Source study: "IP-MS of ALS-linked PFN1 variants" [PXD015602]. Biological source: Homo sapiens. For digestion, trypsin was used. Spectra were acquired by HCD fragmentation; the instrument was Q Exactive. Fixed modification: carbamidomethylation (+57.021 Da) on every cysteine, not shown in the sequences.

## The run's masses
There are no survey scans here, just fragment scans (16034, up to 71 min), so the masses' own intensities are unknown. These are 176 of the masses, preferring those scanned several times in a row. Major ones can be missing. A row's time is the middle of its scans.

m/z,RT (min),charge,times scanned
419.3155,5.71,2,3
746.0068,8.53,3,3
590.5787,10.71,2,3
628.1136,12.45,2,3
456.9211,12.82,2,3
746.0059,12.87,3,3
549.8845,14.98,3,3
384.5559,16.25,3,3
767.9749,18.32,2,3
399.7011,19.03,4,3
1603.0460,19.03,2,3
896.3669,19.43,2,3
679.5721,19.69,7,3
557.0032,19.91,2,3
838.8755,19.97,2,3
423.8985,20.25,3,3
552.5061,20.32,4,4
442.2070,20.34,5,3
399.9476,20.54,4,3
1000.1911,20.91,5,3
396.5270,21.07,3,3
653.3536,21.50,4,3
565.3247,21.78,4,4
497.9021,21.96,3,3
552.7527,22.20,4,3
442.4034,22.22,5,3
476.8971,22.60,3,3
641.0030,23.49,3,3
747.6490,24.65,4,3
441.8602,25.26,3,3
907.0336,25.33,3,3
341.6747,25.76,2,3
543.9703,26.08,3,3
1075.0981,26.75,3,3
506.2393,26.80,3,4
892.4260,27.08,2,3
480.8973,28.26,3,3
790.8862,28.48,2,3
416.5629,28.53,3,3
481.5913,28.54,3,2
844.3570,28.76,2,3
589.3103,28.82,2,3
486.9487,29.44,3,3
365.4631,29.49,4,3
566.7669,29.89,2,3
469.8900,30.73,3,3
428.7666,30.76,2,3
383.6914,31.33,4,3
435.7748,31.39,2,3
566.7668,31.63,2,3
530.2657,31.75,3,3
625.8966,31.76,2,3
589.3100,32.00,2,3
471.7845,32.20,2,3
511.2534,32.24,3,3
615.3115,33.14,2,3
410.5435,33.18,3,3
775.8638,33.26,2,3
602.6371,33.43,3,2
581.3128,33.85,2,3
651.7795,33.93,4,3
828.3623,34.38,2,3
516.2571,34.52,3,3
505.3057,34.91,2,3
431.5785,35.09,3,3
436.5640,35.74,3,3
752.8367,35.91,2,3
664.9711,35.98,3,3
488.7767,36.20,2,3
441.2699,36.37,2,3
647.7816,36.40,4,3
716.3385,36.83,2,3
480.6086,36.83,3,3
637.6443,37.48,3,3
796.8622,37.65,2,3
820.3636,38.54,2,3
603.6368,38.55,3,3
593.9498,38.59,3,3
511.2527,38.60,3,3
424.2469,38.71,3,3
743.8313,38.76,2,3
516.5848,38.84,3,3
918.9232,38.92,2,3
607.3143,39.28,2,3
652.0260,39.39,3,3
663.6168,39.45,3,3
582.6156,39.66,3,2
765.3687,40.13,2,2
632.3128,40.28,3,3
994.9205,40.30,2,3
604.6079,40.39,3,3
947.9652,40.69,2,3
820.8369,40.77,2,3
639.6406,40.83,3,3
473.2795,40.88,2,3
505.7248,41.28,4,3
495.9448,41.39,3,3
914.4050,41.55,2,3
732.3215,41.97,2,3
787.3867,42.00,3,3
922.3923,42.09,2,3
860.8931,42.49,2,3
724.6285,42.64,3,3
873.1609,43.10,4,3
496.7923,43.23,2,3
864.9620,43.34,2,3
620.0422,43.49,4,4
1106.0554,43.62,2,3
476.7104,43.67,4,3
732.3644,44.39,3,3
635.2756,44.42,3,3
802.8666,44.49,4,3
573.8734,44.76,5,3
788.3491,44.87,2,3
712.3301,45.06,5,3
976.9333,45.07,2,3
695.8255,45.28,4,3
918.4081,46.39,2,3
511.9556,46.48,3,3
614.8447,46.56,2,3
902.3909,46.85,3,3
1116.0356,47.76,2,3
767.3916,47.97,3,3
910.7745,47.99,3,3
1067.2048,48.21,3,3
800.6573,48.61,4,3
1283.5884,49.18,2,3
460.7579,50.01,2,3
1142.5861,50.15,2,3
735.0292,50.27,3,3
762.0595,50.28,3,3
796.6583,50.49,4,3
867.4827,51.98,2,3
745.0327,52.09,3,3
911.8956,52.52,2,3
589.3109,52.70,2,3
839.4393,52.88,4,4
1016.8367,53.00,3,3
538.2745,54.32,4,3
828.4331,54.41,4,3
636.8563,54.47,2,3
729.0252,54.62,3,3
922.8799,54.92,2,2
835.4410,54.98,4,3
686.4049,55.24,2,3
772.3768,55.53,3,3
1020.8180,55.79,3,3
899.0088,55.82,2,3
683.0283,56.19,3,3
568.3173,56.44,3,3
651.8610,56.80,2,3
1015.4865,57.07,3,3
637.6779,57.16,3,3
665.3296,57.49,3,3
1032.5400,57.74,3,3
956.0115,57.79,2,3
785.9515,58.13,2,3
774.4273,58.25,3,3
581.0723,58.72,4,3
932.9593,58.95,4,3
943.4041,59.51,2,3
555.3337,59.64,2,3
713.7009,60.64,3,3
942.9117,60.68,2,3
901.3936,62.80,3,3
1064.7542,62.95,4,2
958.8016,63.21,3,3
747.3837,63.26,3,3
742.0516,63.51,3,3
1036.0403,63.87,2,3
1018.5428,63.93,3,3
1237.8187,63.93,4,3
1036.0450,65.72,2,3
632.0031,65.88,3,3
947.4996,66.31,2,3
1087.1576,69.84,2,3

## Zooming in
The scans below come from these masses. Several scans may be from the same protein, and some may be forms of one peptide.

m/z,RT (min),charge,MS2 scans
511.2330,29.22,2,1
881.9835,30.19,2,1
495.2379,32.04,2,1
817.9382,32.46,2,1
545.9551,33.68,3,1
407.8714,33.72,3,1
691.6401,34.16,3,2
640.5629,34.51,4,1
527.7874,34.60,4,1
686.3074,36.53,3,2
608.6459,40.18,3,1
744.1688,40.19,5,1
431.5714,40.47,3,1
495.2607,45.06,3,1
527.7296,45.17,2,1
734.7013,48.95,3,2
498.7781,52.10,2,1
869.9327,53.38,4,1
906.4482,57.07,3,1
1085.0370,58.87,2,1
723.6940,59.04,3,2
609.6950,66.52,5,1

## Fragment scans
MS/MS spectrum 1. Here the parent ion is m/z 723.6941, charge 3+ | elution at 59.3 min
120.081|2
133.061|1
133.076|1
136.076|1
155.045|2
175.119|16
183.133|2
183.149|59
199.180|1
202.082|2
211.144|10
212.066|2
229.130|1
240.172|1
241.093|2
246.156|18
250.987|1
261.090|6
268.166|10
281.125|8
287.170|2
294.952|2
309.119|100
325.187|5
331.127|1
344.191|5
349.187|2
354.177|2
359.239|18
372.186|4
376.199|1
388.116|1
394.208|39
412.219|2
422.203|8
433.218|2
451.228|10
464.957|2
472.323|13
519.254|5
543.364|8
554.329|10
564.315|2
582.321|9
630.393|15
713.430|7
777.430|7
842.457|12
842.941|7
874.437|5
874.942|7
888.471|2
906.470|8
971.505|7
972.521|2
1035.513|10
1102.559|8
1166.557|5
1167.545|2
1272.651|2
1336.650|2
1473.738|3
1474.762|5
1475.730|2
Marked peaks: 175.119 = y1, 246.156 = y2, 359.239 = y3, 472.323 = y4, 543.364 = y5, 630.393 = y6, 777.430 = y7, 906.470 = y8, 1035.513 = y9, 1166.557 = y10, 1336.650 = y12, 874.437 = y17^2, 155.045 = b2, 212.066 = b3, 309.119 = b4, 422.203 = b5, 519.254 = b6, 229.130 = y2-NH3, 713.430 = y7-CH4SO, 888.471 = y8-H2O, 1102.559 = y10-CH4SO, 1473.738 = y15-CH4SO, 281.125 = a4, 394.208 = a5, 183.149 = PL-CO internal, 202.082 = GGS internal, 211.144 = PL internal, 261.090 = ME internal, 268.166 = GPL internal, 325.187 = PLGG internal, 412.219 = PLGGS internal, 874.942 = y17^2 iso1
Interpretation: GN(-nh3)GPLPLGGSGLMEEM(ox)SALLAR [moderate]
Protein: Protein enabled homolog (ENAH, Q8N8S7), if the peptide is right

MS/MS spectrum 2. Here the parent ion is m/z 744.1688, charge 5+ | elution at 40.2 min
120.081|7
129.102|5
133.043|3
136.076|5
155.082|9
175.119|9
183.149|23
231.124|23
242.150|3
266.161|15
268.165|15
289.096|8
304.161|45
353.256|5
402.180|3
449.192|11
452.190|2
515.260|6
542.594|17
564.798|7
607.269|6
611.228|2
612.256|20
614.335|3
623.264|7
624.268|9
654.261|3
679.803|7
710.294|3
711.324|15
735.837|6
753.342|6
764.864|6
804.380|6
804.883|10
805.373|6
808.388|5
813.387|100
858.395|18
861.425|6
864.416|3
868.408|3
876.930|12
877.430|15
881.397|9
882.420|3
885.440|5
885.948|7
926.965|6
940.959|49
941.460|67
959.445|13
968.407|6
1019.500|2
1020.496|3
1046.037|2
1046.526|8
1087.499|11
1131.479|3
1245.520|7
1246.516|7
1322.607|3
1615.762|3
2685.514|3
Marked peaks: 175.119 = y1, 304.161 = y2, 607.269 = y5, 968.407 = y8, 1131.479 = y9, 1245.520 = y10, 623.264 = y10^2, 679.803 = y11^2, 764.864 = y13^2, 813.387 = y14^2, 542.594 = y14^3, 266.161 = b2, 861.425 = b7, 515.260 = b9^2, 564.798 = b10^2, 614.335 = b11^2, 876.930 = b16^2, 940.959 = b17^2, 1046.037 = b19^2, 804.380 = y14-H2O^2, 941.460 = b8-NH3, 868.408 = b16-NH3^2, 155.082 = PG internal, 268.165 = PAV internal, 449.192 = SHHS internal, 452.190 = HGEQ internal, 120.081 = Imm-F, 136.076 = Imm-Y, 804.883 = y14-H2O^2 iso1, 877.430 = b16^2 iso1, 1246.516 = y10 iso1
Interpretation: KHPFYTSPAVVMAHGEQPIPGLINYSHHSTDER picked at isotope +1 [very high]
Protein: Isoform 2 of Gephyrin (GPHN, Q9NQX3-2)

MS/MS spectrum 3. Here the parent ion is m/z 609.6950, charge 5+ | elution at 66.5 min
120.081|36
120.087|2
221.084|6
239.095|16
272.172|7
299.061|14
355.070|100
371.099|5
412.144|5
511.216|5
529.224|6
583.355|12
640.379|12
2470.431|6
Marked peaks: 272.172 = y2, 583.355 = y5, 640.379 = y6, 529.224 = b5, 412.144 = b4-H2O, 511.216 = b5-H2O, 120.081 = Imm-F
Interpretation: EDANVFASAM(ox)MHALEVLNSQETGPTLPR [very low]; alternatively EDANVFASAMM(ox)HALEVLNSQETGPTLPR [very low]
Protein: Protein enabled homolog (ENAH, Q8N8S7), if the peptide is right

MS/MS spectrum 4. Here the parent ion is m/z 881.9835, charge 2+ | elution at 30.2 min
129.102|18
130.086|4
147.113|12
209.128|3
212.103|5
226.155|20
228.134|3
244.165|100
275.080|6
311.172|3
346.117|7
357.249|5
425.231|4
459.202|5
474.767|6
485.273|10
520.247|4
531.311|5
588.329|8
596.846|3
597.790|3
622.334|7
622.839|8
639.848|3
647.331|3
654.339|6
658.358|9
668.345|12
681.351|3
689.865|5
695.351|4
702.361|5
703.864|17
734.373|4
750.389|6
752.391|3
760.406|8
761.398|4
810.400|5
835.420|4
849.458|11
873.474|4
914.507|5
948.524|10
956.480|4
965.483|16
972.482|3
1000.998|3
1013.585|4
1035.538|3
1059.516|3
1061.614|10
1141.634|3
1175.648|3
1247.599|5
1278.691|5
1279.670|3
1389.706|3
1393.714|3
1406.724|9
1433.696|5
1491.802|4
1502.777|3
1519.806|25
Marked peaks: 147.113 = y1, 244.165 = y2, 357.249 = y3, 702.361 = y6, 914.507 = y8, 1013.585 = y9, 1141.634 = y10, 1278.691 = y11, 639.848 = y11^2, 1393.714 = y12, 761.398 = y13^2, 485.273 = b4, 622.334 = b5, 750.389 = b6, 849.458 = b7, 425.231 = b7^2, 948.524 = b8, 474.767 = b8^2, 1061.614 = b9, 531.311 = b9^2, 1175.648 = b10, 668.345 = b11^2, 1406.724 = b12, 703.864 = b12^2, 1519.806 = b13, 760.406 = b13^2, 129.102 = y1-H2O, 130.086 = y1-NH3, 226.155 = y2-H2O, 752.391 = y13-H2O^2, 1389.706 = b12-NH3, 695.351 = b12-NH3^2, 1502.777 = b13-NH3, 1491.802 = a13, 873.474 = prec-NH3^2, 228.134 = QV internal, 275.080 = NC internal, 346.117 = NCA internal, 459.202 = INCA internal
Interpretation: KIQDHQVVINCAIPK [very high]
Protein: Protein enabled homolog (ENAH, Q8N8S7)

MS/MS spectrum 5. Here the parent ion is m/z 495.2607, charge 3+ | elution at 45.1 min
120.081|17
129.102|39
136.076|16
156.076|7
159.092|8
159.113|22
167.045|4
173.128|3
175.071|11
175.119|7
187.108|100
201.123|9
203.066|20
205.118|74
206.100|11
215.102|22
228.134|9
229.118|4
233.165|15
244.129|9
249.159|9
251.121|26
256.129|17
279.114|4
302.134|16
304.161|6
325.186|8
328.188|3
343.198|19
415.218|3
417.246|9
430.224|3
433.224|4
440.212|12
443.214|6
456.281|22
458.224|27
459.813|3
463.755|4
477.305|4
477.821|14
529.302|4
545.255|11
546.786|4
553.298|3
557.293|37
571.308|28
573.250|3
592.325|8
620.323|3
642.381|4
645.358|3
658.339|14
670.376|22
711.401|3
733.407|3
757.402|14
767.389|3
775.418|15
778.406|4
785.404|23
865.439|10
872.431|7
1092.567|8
Marked peaks: 477.305 = y4, 592.325 = y5, 778.406 = y6, 865.439 = y7, 433.224 = y7^2, 1092.567 = y10, 546.786 = y10^2, 279.114 = b2, 129.102 = y1-H2O, 251.121 = a2, 120.081 = Imm-F, 159.092 = Imm-W
Interpretation: MFIGGLSWDTTKK [moderate]
Protein: Heterogeneous nuclear ribonucleoprotein D0 (HNRNPD, Q14103), if the peptide is right

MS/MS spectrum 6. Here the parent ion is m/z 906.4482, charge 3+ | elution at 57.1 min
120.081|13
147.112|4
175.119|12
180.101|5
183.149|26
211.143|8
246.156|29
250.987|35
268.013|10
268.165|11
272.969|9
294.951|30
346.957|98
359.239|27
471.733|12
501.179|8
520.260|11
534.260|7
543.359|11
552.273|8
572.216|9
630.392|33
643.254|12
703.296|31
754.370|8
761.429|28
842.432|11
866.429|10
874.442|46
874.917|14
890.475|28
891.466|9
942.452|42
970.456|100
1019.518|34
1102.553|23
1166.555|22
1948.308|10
Marked peaks: 175.119 = y1, 246.156 = y2, 359.239 = y3, 543.359 = y5, 630.392 = y6, 761.429 = y7, 890.475 = y8, 1019.518 = y9, 1166.555 = y10, 874.442 = y17^2, 703.296 = b7, 970.456 = b10, 534.260 = b11^2, 1102.553 = y10-CH4SO, 183.149 = PL-CO internal, 211.143 = PL internal, 268.165 = GPL internal
Interpretation: TDTGRGN(deam)GPLPLGGSGLM(ox)EEMSALLAR [moderate]
Protein: Protein enabled homolog (ENAH, Q8N8S7), if the peptide is right

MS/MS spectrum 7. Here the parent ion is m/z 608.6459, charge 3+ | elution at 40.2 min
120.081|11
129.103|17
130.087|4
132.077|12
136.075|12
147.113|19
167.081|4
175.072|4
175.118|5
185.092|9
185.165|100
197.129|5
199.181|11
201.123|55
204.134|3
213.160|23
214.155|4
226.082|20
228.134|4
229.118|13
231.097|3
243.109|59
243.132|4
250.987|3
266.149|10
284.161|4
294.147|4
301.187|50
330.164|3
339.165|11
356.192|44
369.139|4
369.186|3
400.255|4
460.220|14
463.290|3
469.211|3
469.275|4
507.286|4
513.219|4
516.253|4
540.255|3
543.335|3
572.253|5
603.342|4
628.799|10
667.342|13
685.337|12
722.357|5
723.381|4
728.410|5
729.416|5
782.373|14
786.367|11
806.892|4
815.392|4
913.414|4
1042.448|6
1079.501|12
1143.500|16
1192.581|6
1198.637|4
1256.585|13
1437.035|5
Marked peaks: 147.113 = y1, 463.290 = y4, 667.342 = y6, 782.373 = y7, 913.414 = y8, 1042.448 = y9, 1143.500 = y10, 572.253 = y10^2, 1256.585 = y11, 628.799 = y11^2, 685.337 = y12^2, 213.160 = b2, 129.103 = y1-H2O, 130.087 = y1-NH3, 603.342 = y6-CH4SO, 513.219 = y9-NH3^2, 1079.501 = y10-CH4SO, 540.255 = y10-CH4SO^2, 1192.581 = y11-CH4SO, 185.165 = a2, 356.192 = INQ internal, 469.275 = INQI internal
Interpretation: VINQILTEMDGM(ox)STKK [very high]
Protein: Transitional endoplasmic reticulum ATPase (VCP, P55072)

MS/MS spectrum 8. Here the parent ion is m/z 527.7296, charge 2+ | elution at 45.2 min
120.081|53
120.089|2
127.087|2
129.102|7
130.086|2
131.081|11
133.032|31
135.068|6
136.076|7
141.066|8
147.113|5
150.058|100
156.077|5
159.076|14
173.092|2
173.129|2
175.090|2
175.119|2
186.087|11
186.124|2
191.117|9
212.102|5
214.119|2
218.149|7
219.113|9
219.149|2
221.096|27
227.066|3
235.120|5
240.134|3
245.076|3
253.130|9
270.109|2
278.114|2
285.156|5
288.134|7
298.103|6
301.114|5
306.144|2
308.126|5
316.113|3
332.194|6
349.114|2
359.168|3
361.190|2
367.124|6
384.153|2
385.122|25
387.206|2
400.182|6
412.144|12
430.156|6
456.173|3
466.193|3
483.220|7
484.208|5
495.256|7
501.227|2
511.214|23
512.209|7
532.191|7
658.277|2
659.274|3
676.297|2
Marked peaks: 150.058 = y1, 221.096 = y2, 308.126 = y3, 245.076 = b2, 316.113 = b3, 430.156 = b4, 676.297 = b6, 227.066 = b2-H2O, 298.103 = b3-H2O, 412.144 = b4-H2O, 511.214 = b5-H2O, 658.277 = b6-H2O, 659.274 = b6-NH3, 131.081 = AS-CO internal, 141.066 = AS-H2O internal, 159.076 = AS internal, 186.087 = AN internal, 186.124 = NV-CO internal, 191.117 = FA-CO internal, 214.119 = NV internal, 219.113 = FA internal, 285.156 = ANV internal, 288.134 = FAS-H2O internal, 301.114 = DAN internal, 306.144 = FAS internal, 361.190 = NVF internal, 400.182 = DANV internal, 120.081 = Imm-F
Interpretation: EDANVFASAM [very high]
Protein: Protein enabled homolog (ENAH, Q8N8S7)

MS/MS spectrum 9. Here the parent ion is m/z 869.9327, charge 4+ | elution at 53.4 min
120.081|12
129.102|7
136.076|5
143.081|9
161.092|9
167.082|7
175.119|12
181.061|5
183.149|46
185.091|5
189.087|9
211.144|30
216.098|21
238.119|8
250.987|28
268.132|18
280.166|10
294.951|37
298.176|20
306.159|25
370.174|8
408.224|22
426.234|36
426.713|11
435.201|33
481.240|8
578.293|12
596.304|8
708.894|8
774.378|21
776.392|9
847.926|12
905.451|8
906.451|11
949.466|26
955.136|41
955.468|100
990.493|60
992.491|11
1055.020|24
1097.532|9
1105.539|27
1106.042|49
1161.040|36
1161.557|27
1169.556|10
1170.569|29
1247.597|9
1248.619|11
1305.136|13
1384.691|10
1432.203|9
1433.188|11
Marked peaks: 175.119 = y1, 306.159 = y2, 435.201 = y3, 776.392 = y6, 708.894 = y11^2, 847.926 = y13^2, 905.451 = y14^2, 990.493 = y16^2, 1055.020 = y17^2, 1105.539 = y18^2, 1169.556 = y19^2, 1247.597 = y21^2, 1432.203 = y25^2, 955.136 = y25^3, 189.087 = b2, 1161.040 = y19-NH3^2, 268.132 = b3-H2O, 596.304 = b6-H2O, 161.092 = a2, 280.166 = PLS-H2O internal, 298.176 = PLS internal, 370.174 = PSAN internal, 426.234 = PLSQ internal, 136.076 = Imm-Y, 955.468 = y25^3 iso1, 1106.042 = y18^2 iso1
Interpretation: STPLSQPSANGVQTEGLDYDRLKQDILDEMR [high]
Protein: Protein enabled homolog (ENAH, Q8N8S7)

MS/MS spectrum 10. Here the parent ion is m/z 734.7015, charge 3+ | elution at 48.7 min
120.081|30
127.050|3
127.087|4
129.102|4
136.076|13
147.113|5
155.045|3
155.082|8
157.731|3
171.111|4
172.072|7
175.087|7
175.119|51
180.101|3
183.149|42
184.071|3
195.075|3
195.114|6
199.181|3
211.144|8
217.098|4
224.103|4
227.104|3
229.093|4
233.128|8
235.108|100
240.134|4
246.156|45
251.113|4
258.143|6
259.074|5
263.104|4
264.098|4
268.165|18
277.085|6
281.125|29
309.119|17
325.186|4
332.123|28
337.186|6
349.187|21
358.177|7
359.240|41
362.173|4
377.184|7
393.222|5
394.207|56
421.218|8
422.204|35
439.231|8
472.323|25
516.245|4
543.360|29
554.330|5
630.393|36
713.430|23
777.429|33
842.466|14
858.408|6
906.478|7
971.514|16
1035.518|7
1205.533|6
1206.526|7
Marked peaks: 175.119 = y1, 246.156 = y2, 359.240 = y3, 472.323 = y4, 543.360 = y5, 630.393 = y6, 777.429 = y7, 906.478 = y8, 1035.518 = y9, 172.072 = b2, 229.093 = b3, 439.231 = b5, 713.430 = y7-CH4SO, 971.514 = y9-CH4SO, 155.045 = b2-NH3, 309.119 = b4-NH3, 421.218 = b5-H2O, 422.204 = b5-NH3, 240.134 = SGL-H2O internal, 258.143 = SGL internal, 268.165 = GPL internal, 325.186 = PLGG internal
Interpretation: GNGPLPLGGSGLM(ox)EEM(ox)SALLAR [very high]
Protein: Protein enabled homolog (ENAH, Q8N8S7)

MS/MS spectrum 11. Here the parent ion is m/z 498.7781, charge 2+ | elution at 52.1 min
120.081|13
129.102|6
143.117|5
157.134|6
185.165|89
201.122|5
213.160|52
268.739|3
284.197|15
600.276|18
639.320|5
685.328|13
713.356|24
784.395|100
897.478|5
Marked peaks: 713.356 = y5, 784.395 = y6, 897.478 = y7, 213.160 = b2, 284.197 = b3, 129.102 = y1-H2O, 185.165 = a2
Interpretation: VLAEWKTK with a sodium ion in place of a proton (+21.982 Da); the site is not settled [low]
Protein: Myosin-3 (MYH3, P11055), if the peptide is right

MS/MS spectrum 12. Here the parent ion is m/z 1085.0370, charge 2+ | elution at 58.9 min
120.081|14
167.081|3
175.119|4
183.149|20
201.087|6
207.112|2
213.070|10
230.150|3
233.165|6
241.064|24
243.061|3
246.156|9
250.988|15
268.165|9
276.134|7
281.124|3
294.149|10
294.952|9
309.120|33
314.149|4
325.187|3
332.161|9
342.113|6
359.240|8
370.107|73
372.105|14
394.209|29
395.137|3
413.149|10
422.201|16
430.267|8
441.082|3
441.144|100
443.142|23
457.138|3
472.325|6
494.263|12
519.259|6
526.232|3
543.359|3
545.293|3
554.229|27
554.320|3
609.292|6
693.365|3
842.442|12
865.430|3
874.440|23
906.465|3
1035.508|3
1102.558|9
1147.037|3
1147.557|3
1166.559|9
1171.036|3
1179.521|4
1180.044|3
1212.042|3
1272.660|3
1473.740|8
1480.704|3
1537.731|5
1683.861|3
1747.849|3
Relative to scan 10, the neutral mass is about 33.02 Da lighter. Recurring here: that scan's y1, y2, y3, y4, y5, y8 and y9.
Marked peaks: 175.119 = y1, 246.156 = y2, 359.240 = y3, 472.325 = y4, 543.359 = y5, 906.465 = y8, 1035.508 = y9, 1166.559 = y10, 1480.704 = y14, 1537.731 = y15, 1747.849 = y17, 874.440 = y17^2, 309.120 = b4, 422.201 = b5, 519.259 = b6, 1102.558 = y10-CH4SO, 1272.660 = y12-CH4SO, 1473.740 = y15-CH4SO, 1683.861 = y17-CH4SO, 842.442 = y17-CH4SO^2, 865.430 = y17-H2O^2, 281.124 = a4, 394.209 = a5, 268.165 = GPL internal, 325.187 = PLGG internal
Interpretation: GN(-nh3)GPLPLGGSGLMEEM(ox)SALLAR [moderate]
Protein: Protein enabled homolog (ENAH, Q8N8S7), if the peptide is right

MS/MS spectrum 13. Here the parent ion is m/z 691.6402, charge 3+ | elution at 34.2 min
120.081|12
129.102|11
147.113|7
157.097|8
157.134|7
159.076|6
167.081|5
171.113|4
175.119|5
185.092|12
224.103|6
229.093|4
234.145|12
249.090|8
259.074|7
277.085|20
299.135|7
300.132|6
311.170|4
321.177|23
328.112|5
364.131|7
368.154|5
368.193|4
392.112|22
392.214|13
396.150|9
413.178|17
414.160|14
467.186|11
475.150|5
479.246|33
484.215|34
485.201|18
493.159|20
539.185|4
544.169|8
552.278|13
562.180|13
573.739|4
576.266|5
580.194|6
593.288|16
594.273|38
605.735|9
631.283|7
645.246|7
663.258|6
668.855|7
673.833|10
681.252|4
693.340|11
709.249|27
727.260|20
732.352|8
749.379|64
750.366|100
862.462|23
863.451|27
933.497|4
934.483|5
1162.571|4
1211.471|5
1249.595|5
Marked peaks: 147.113 = y1, 234.145 = y2, 321.177 = y3, 392.214 = y4, 479.246 = y5, 594.273 = y6, 693.340 = y7, 750.366 = y8, 863.451 = y9, 934.483 = y10, 1162.571 = y13, 1249.595 = y14, 673.833 = y15^2, 277.085 = b2, 392.112 = b3, 493.159 = b4, 580.194 = b5, 727.260 = b6, 129.102 = y1-H2O, 576.266 = y6-H2O, 732.352 = y8-H2O, 259.074 = b2-H2O, 328.112 = b3-CH4SO, 475.150 = b4-H2O, 562.180 = b5-H2O, 663.258 = b6-CH4SO, 709.249 = b6-H2O, 249.090 = a2, 157.097 = GV internal, 159.076 = SA internal, 167.081 = PS-H2O internal, 171.113 = IG internal, 185.092 = PS internal, 229.093 = GGN internal, 299.135 = PSGG internal, 300.132 = GGNA internal, 413.178 = PSGGN internal, 484.215 = PSGGNA internal, 120.081 = Imm-F
Interpretation: M(ox)EDTSFPSGGNAIGVN(deam)SASSK [high]
Protein: Protein enabled homolog (ENAH, Q8N8S7)

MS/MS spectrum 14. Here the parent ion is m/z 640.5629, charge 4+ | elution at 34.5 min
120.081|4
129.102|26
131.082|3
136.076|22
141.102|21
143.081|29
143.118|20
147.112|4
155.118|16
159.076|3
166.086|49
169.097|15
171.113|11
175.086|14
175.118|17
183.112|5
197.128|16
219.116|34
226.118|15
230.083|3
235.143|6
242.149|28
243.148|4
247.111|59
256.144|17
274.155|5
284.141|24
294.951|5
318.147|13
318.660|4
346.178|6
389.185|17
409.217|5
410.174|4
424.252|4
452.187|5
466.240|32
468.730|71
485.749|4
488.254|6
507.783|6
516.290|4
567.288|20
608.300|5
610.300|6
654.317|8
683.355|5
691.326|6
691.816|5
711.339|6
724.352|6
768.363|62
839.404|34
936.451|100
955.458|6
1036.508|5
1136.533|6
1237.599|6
Marked peaks: 175.118 = y1, 409.217 = y3, 466.240 = y4, 567.288 = y5, 654.317 = y6, 711.339 = y7, 768.363 = y8, 839.404 = y9, 936.451 = y10, 468.730 = y10^2, 1237.599 = y12, 683.355 = y13^2, 1036.508 = y19^2, 691.326 = y19^3, 724.352 = y20^3, 143.081 = b2, 242.149 = b3, 389.185 = b4, 488.254 = b5, 318.660 = y6-H2O^2, 610.300 = y12-H2O^2, 424.252 = b5-CH4SO, 131.082 = TG-CO internal, 141.102 = PA-CO internal, 143.118 = AV-CO internal, 159.076 = TG internal, 169.097 = PA internal, 171.113 = AV internal, 197.128 = VP internal, 219.116 = VM(ox)-CO internal, 226.118 = PAG internal, 247.111 = VM(ox) internal, 318.147 = AVM(ox) internal, 346.178 = VM(ox)V internal, 410.174 = M(ox)VY internal, 120.081 = Imm-F, 136.076 = Imm-Y
Interpretation: AAVM(ox)VYDDANKKW(ox)VPAGGSTGFSR [moderate]
Protein: Protein enabled homolog (ENAH, Q8N8S7), if the peptide is right

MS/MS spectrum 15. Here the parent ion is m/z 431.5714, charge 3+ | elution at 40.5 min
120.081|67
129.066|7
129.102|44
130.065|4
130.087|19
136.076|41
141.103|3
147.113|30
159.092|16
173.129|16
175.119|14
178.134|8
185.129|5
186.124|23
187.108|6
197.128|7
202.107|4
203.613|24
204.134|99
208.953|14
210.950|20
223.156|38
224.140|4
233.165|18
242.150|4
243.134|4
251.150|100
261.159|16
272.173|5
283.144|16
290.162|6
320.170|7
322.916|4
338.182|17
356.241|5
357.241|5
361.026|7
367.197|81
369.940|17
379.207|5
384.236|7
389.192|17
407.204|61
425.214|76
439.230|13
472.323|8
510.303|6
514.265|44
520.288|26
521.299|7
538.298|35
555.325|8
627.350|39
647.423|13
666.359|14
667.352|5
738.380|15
Marked peaks: 147.113 = y1, 204.134 = y2, 367.197 = y3, 514.265 = y4, 627.350 = y5, 251.150 = b2, 338.182 = b3, 425.214 = b4, 538.298 = b5, 666.359 = b6, 129.102 = y1-H2O, 130.087 = y1-NH3, 186.124 = y2-H2O, 187.108 = y2-NH3, 738.380 = y6-NH3, 320.170 = b3-H2O, 407.204 = b4-H2O, 520.288 = b5-H2O, 223.156 = a2, 510.303 = a5, 233.165 = LF-CO internal, 242.150 = LQ internal, 261.159 = LF internal, 120.081 = Imm-F, 136.076 = Imm-Y
Interpretation: HLSSLQLFYGK [very high]
Protein: Sodium channel modifier 1 (SCNM1, Q9BWG6)

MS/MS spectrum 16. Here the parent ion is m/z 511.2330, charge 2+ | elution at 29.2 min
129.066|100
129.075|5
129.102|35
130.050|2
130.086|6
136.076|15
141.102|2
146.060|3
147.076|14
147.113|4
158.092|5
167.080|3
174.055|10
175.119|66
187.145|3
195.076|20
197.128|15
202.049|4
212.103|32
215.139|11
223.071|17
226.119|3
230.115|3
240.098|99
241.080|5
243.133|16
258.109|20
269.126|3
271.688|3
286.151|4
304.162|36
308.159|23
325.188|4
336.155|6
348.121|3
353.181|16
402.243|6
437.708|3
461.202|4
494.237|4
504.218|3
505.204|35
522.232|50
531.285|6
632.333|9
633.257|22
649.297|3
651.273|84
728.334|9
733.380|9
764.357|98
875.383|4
Marked peaks: 175.119 = y1, 304.162 = y2, 522.232 = y3, 651.273 = y4, 764.357 = y5, 258.109 = b2, 158.092 = y1-NH3, 286.151 = y2-H2O, 504.218 = y3-H2O, 505.204 = y3-NH3, 633.257 = y4-H2O, 875.383 = y6-NH3, 437.708 = y6-H2O^2, 240.098 = b2-H2O, 241.080 = b2-NH3, 353.181 = b3-H2O, 230.115 = a2, 215.139 = LE-CO internal, 243.133 = LE internal, 348.121 = EW(diox) internal, 461.202 = LEW(diox) internal
Interpretation: EQLEW(diox)ER [high]
Protein: Protein enabled homolog (ENAH, Q8N8S7)

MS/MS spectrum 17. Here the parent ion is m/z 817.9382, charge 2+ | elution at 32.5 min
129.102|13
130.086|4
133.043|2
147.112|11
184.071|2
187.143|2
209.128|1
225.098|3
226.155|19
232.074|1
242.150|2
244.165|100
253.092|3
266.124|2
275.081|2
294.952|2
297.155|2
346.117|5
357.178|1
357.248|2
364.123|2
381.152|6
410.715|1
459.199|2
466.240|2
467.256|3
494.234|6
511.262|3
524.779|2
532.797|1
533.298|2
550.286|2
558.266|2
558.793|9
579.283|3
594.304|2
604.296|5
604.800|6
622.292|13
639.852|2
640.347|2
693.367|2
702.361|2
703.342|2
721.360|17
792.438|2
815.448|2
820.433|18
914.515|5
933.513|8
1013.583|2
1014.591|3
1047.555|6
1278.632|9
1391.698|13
Compared with scan 4, this peptide measures about 128.09 Da lighter. Recurring here: scan 4's y1, y2, y3, y6, y8, y9 and y11^2. Moved by the same mass: scan 4's b4 to 357.178 (b3 here), b5 to 494.234 (b4 here), b6 to 622.292 (b5 here), b7 to 721.360 (b6 here), b8 to 820.433 (b7 here).
Marked peaks: 147.112 = y1, 244.165 = y2, 357.248 = y3, 702.361 = y6, 815.448 = y7, 914.515 = y8, 1013.583 = y9, 639.852 = y11^2, 242.150 = b2, 357.178 = b3, 494.234 = b4, 622.292 = b5, 721.360 = b6, 820.433 = b7, 410.715 = b7^2, 933.513 = b8, 467.256 = b8^2, 1047.555 = b9, 604.296 = b10^2, 1278.632 = b11, 1391.698 = b12, 129.102 = y1-H2O, 130.086 = y1-NH3, 226.155 = y2-H2O, 703.342 = b6-H2O, 466.240 = a4, 693.367 = a6, 792.438 = a7, 225.098 = DH-CO internal, 232.074 = CA internal, 253.092 = DH internal, 266.124 = HQ internal, 275.081 = NC internal, 346.117 = NCA internal, 381.152 = QDH internal, 459.199 = INCA internal, 133.043 = Imm-C(cam), 604.800 = b10^2 iso1, 1014.591 = y9 iso1
Interpretation: IQDHQVVINCAIPK [very high]
Protein: Protein enabled homolog (ENAH, Q8N8S7)

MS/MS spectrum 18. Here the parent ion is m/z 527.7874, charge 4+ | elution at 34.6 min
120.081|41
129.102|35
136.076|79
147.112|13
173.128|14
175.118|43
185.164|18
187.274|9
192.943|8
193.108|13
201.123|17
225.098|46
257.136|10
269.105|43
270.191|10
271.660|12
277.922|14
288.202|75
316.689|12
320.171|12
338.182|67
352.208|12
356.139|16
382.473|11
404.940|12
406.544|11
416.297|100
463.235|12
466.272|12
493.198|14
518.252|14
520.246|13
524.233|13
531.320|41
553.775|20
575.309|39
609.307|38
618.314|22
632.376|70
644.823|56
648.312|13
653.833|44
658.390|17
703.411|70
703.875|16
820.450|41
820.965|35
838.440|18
Marked peaks: 147.112 = y1, 416.297 = y3, 531.320 = y4, 632.376 = y5, 316.689 = y5^2, 703.411 = y6, 352.208 = y6^2, 820.450 = y15^2, 201.123 = b2, 338.182 = b3, 518.252 = b9^2, 618.314 = b11^2, 653.833 = b12^2, 129.102 = y1-H2O, 320.171 = b3-H2O, 609.307 = b11-H2O^2, 644.823 = b12-H2O^2, 173.128 = a2, 225.098 = SH internal, 269.105 = HM internal, 270.191 = LR internal, 356.139 = SHM internal
Interpretation: ISHMPSRPELSAVATDLRK [very high]
Protein: Rho-related GTP-binding protein RhoE (RND3, P61587)

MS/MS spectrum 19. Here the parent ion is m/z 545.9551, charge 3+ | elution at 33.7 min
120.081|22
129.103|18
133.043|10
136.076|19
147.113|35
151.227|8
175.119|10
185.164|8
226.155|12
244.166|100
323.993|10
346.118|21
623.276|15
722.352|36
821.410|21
Marked peaks: 147.113 = y1, 244.166 = y2, 623.276 = b5, 722.352 = b6, 821.410 = b7, 129.103 = y1-H2O, 226.155 = y2-H2O, 346.118 = NCA internal, 133.043 = Imm-C(cam)
Interpretation: IQ(deam)DHQVVINCAIPK [low]; alternatively IQDHQ(deam)VVINCAIPK [low]
Protein: Protein enabled homolog (ENAH, Q8N8S7)

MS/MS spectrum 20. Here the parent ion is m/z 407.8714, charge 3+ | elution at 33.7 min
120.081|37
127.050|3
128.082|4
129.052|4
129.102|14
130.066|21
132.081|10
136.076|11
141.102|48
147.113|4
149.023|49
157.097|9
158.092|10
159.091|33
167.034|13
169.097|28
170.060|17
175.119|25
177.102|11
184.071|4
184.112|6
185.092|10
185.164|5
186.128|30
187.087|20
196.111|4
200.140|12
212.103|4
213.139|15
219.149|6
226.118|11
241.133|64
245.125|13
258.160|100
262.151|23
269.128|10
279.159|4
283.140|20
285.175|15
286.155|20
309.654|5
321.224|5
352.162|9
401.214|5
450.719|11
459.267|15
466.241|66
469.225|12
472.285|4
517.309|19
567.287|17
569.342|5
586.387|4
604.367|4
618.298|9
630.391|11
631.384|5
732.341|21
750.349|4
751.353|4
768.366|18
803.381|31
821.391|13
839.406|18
Marked peaks: 175.119 = y1, 262.151 = y2, 466.241 = y4, 567.287 = y5, 768.366 = y8, 839.406 = y9, 286.155 = b2, 158.092 = y1-NH3, 245.125 = y2-NH3, 196.111 = y3-H2O^2, 750.349 = y8-H2O, 821.391 = y9-H2O, 258.160 = a2, 226.118 = PAG internal, 283.140 = PAGG internal, 120.081 = Imm-F, 159.091 = Imm-W
Interpretation: WVPAGGSTGFSR [very high]
Protein: Protein enabled homolog (ENAH, Q8N8S7)

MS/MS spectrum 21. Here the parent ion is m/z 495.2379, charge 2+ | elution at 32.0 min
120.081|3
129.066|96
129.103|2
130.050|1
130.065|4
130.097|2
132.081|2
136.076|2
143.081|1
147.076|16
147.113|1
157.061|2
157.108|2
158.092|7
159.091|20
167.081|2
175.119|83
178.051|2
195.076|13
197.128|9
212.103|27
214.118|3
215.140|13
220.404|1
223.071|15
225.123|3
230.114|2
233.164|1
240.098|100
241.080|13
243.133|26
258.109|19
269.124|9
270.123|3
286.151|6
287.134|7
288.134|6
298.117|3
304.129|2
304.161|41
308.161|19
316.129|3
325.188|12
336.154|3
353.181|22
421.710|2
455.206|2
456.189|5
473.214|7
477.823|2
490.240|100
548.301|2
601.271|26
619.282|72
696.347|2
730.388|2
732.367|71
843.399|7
Compared with scan 16, this peptide measures about 31.99 Da lighter. The peaks in common include that scan's b2, y1 and y2. Moved by the same mass: that scan's y3 to 490.240, y4 to 619.282, y5 to 732.367.
Marked peaks: 175.119 = y1, 304.161 = y2, 490.240 = y3, 619.282 = y4, 732.367 = y5, 258.109 = b2, 157.108 = y1-H2O, 158.092 = y1-NH3, 286.151 = y2-H2O, 287.134 = y2-NH3, 473.214 = y3-NH3, 601.271 = y4-H2O, 843.399 = y6-NH3, 421.710 = y6-H2O^2, 240.098 = b2-H2O, 241.080 = b2-NH3, 353.181 = b3-H2O, 230.114 = a2, 215.140 = LE-CO internal, 225.123 = LE-H2O internal, 243.133 = LE internal, 288.134 = EW-CO internal, 298.117 = EW-H2O internal, 316.129 = EW internal, 159.091 = Imm-W
Interpretation: EQLEWER [very high]
Protein: Protein enabled homolog (ENAH, Q8N8S7)

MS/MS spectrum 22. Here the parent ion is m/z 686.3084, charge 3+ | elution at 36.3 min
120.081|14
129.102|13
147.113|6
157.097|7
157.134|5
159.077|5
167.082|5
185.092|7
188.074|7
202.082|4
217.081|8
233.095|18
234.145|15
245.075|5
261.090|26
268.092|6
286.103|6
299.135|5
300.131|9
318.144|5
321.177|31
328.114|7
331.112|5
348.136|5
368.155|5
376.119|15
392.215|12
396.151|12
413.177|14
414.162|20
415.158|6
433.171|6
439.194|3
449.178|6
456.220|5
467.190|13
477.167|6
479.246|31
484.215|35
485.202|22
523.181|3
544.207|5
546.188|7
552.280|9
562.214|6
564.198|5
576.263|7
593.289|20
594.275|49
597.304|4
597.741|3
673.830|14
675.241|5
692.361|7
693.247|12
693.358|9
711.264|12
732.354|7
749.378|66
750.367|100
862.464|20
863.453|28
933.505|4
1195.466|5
Compared with scan 13, this peptide measures about 16.00 Da lighter. The peaks in common include scan 13's y1, y2, y3, y4, y5 and y15^2. Shifted by that mass: scan 13's b2 to 261.090, b3 to 376.119, b4 to 477.167, b5 to 564.198, b6 to 711.264.
Marked peaks: 147.113 = y1, 234.145 = y2, 321.177 = y3, 392.215 = y4, 479.246 = y5, 593.289 = y6, 692.361 = y7, 749.378 = y8, 862.464 = y9, 933.505 = y10, 673.830 = y15^2, 261.090 = b2, 376.119 = b3, 477.167 = b4, 564.198 = b5, 711.264 = b6, 1195.466 = b12, 129.102 = y1-H2O, 576.263 = y6-NH3, 732.354 = y8-NH3, 546.188 = b5-H2O, 693.247 = b6-H2O, 233.095 = a2, 157.097 = GV internal, 159.077 = SA internal, 167.082 = PS-H2O internal, 185.092 = PS internal, 202.082 = NS internal, 217.081 = DT internal, 245.075 = ED internal, 299.135 = PSGG internal, 414.162 = PSGGN(deam) internal, 485.202 = PSGGN(deam)A internal, 120.081 = Imm-F
Interpretation: MEDTSFPSGGN(deam)AIGVNSASSK [high]
Protein: Protein enabled homolog (ENAH, Q8N8S7)

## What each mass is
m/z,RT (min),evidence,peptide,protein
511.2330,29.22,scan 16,EQLEW(diox)ER,ENAH
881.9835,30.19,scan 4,KIQDHQVVINCAIPK,ENAH
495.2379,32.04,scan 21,EQLEWER,ENAH
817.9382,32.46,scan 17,IQDHQVVINCAIPK,ENAH
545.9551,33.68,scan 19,IQ(deam)DHQVVINCAIPK (site uncertain),ENAH
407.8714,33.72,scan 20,WVPAGGSTGFSR,ENAH
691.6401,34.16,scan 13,M(ox)EDTSFPSGGNAIGVN(deam)SASSK,ENAH
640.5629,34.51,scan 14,AAVM(ox)VYDDANKKW(ox)VPAGGSTGFSR (uncertain),"ENAH, if the peptide is right"
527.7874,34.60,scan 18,ISHMPSRPELSAVATDLRK,RND3
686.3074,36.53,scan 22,MEDTSFPSGGN(deam)AIGVNSASSK,ENAH
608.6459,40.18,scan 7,VINQILTEMDGM(ox)STKK,VCP
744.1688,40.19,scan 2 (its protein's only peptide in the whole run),KHPFYTSPAVVMAHGEQPIPGLINYSHHSTDER picked at isotope +1,GPHN (rests on one peptide)
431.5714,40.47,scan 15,HLSSLQLFYGK,SCNM1
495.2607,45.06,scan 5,MFIGGLSWDTTKK (uncertain),"HNRNPD, if the peptide is right"
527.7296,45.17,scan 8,EDANVFASAM,ENAH
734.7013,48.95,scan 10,GNGPLPLGGSGLM(ox)EEM(ox)SALLAR,ENAH
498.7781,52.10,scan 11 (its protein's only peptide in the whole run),VLAEWKTK with a sodium ion in place of a proton (+21.982 Da) (unlocalised) (only a guess),"MYH3, if the peptide is right (rests on one peptide)"
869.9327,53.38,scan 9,STPLSQPSANGVQTEGLDYDRLKQDILDEMR,ENAH
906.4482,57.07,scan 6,TDTGRGN(deam)GPLPLGGSGLM(ox)EEMSALLAR (uncertain),"ENAH, if the peptide is right"
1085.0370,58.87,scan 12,GN(-nh3)GPLPLGGSGLMEEM(ox)SALLAR (uncertain),"ENAH, if the peptide is right"
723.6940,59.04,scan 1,GN(-nh3)GPLPLGGSGLMEEM(ox)SALLAR (uncertain),"ENAH, if the peptide is right"
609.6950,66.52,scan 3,EDANVFASAM(ox)MHALEVLNSQETGPTLPR (only a guess),"ENAH, if the peptide is right"

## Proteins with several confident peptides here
- Scans 4, 8, 9, 10, 13, 16, 17, 19, 20, 21 and 22: 8 peptides of Protein enabled homolog (ENAH, Q8N8S7). These scans cover residues 23-34, 52-66, 95-104, 254-260, 407-427, 433-454 and 537-567 of its 591 residues. Scans 1, 3, 6, 12 and 14 may belong here too.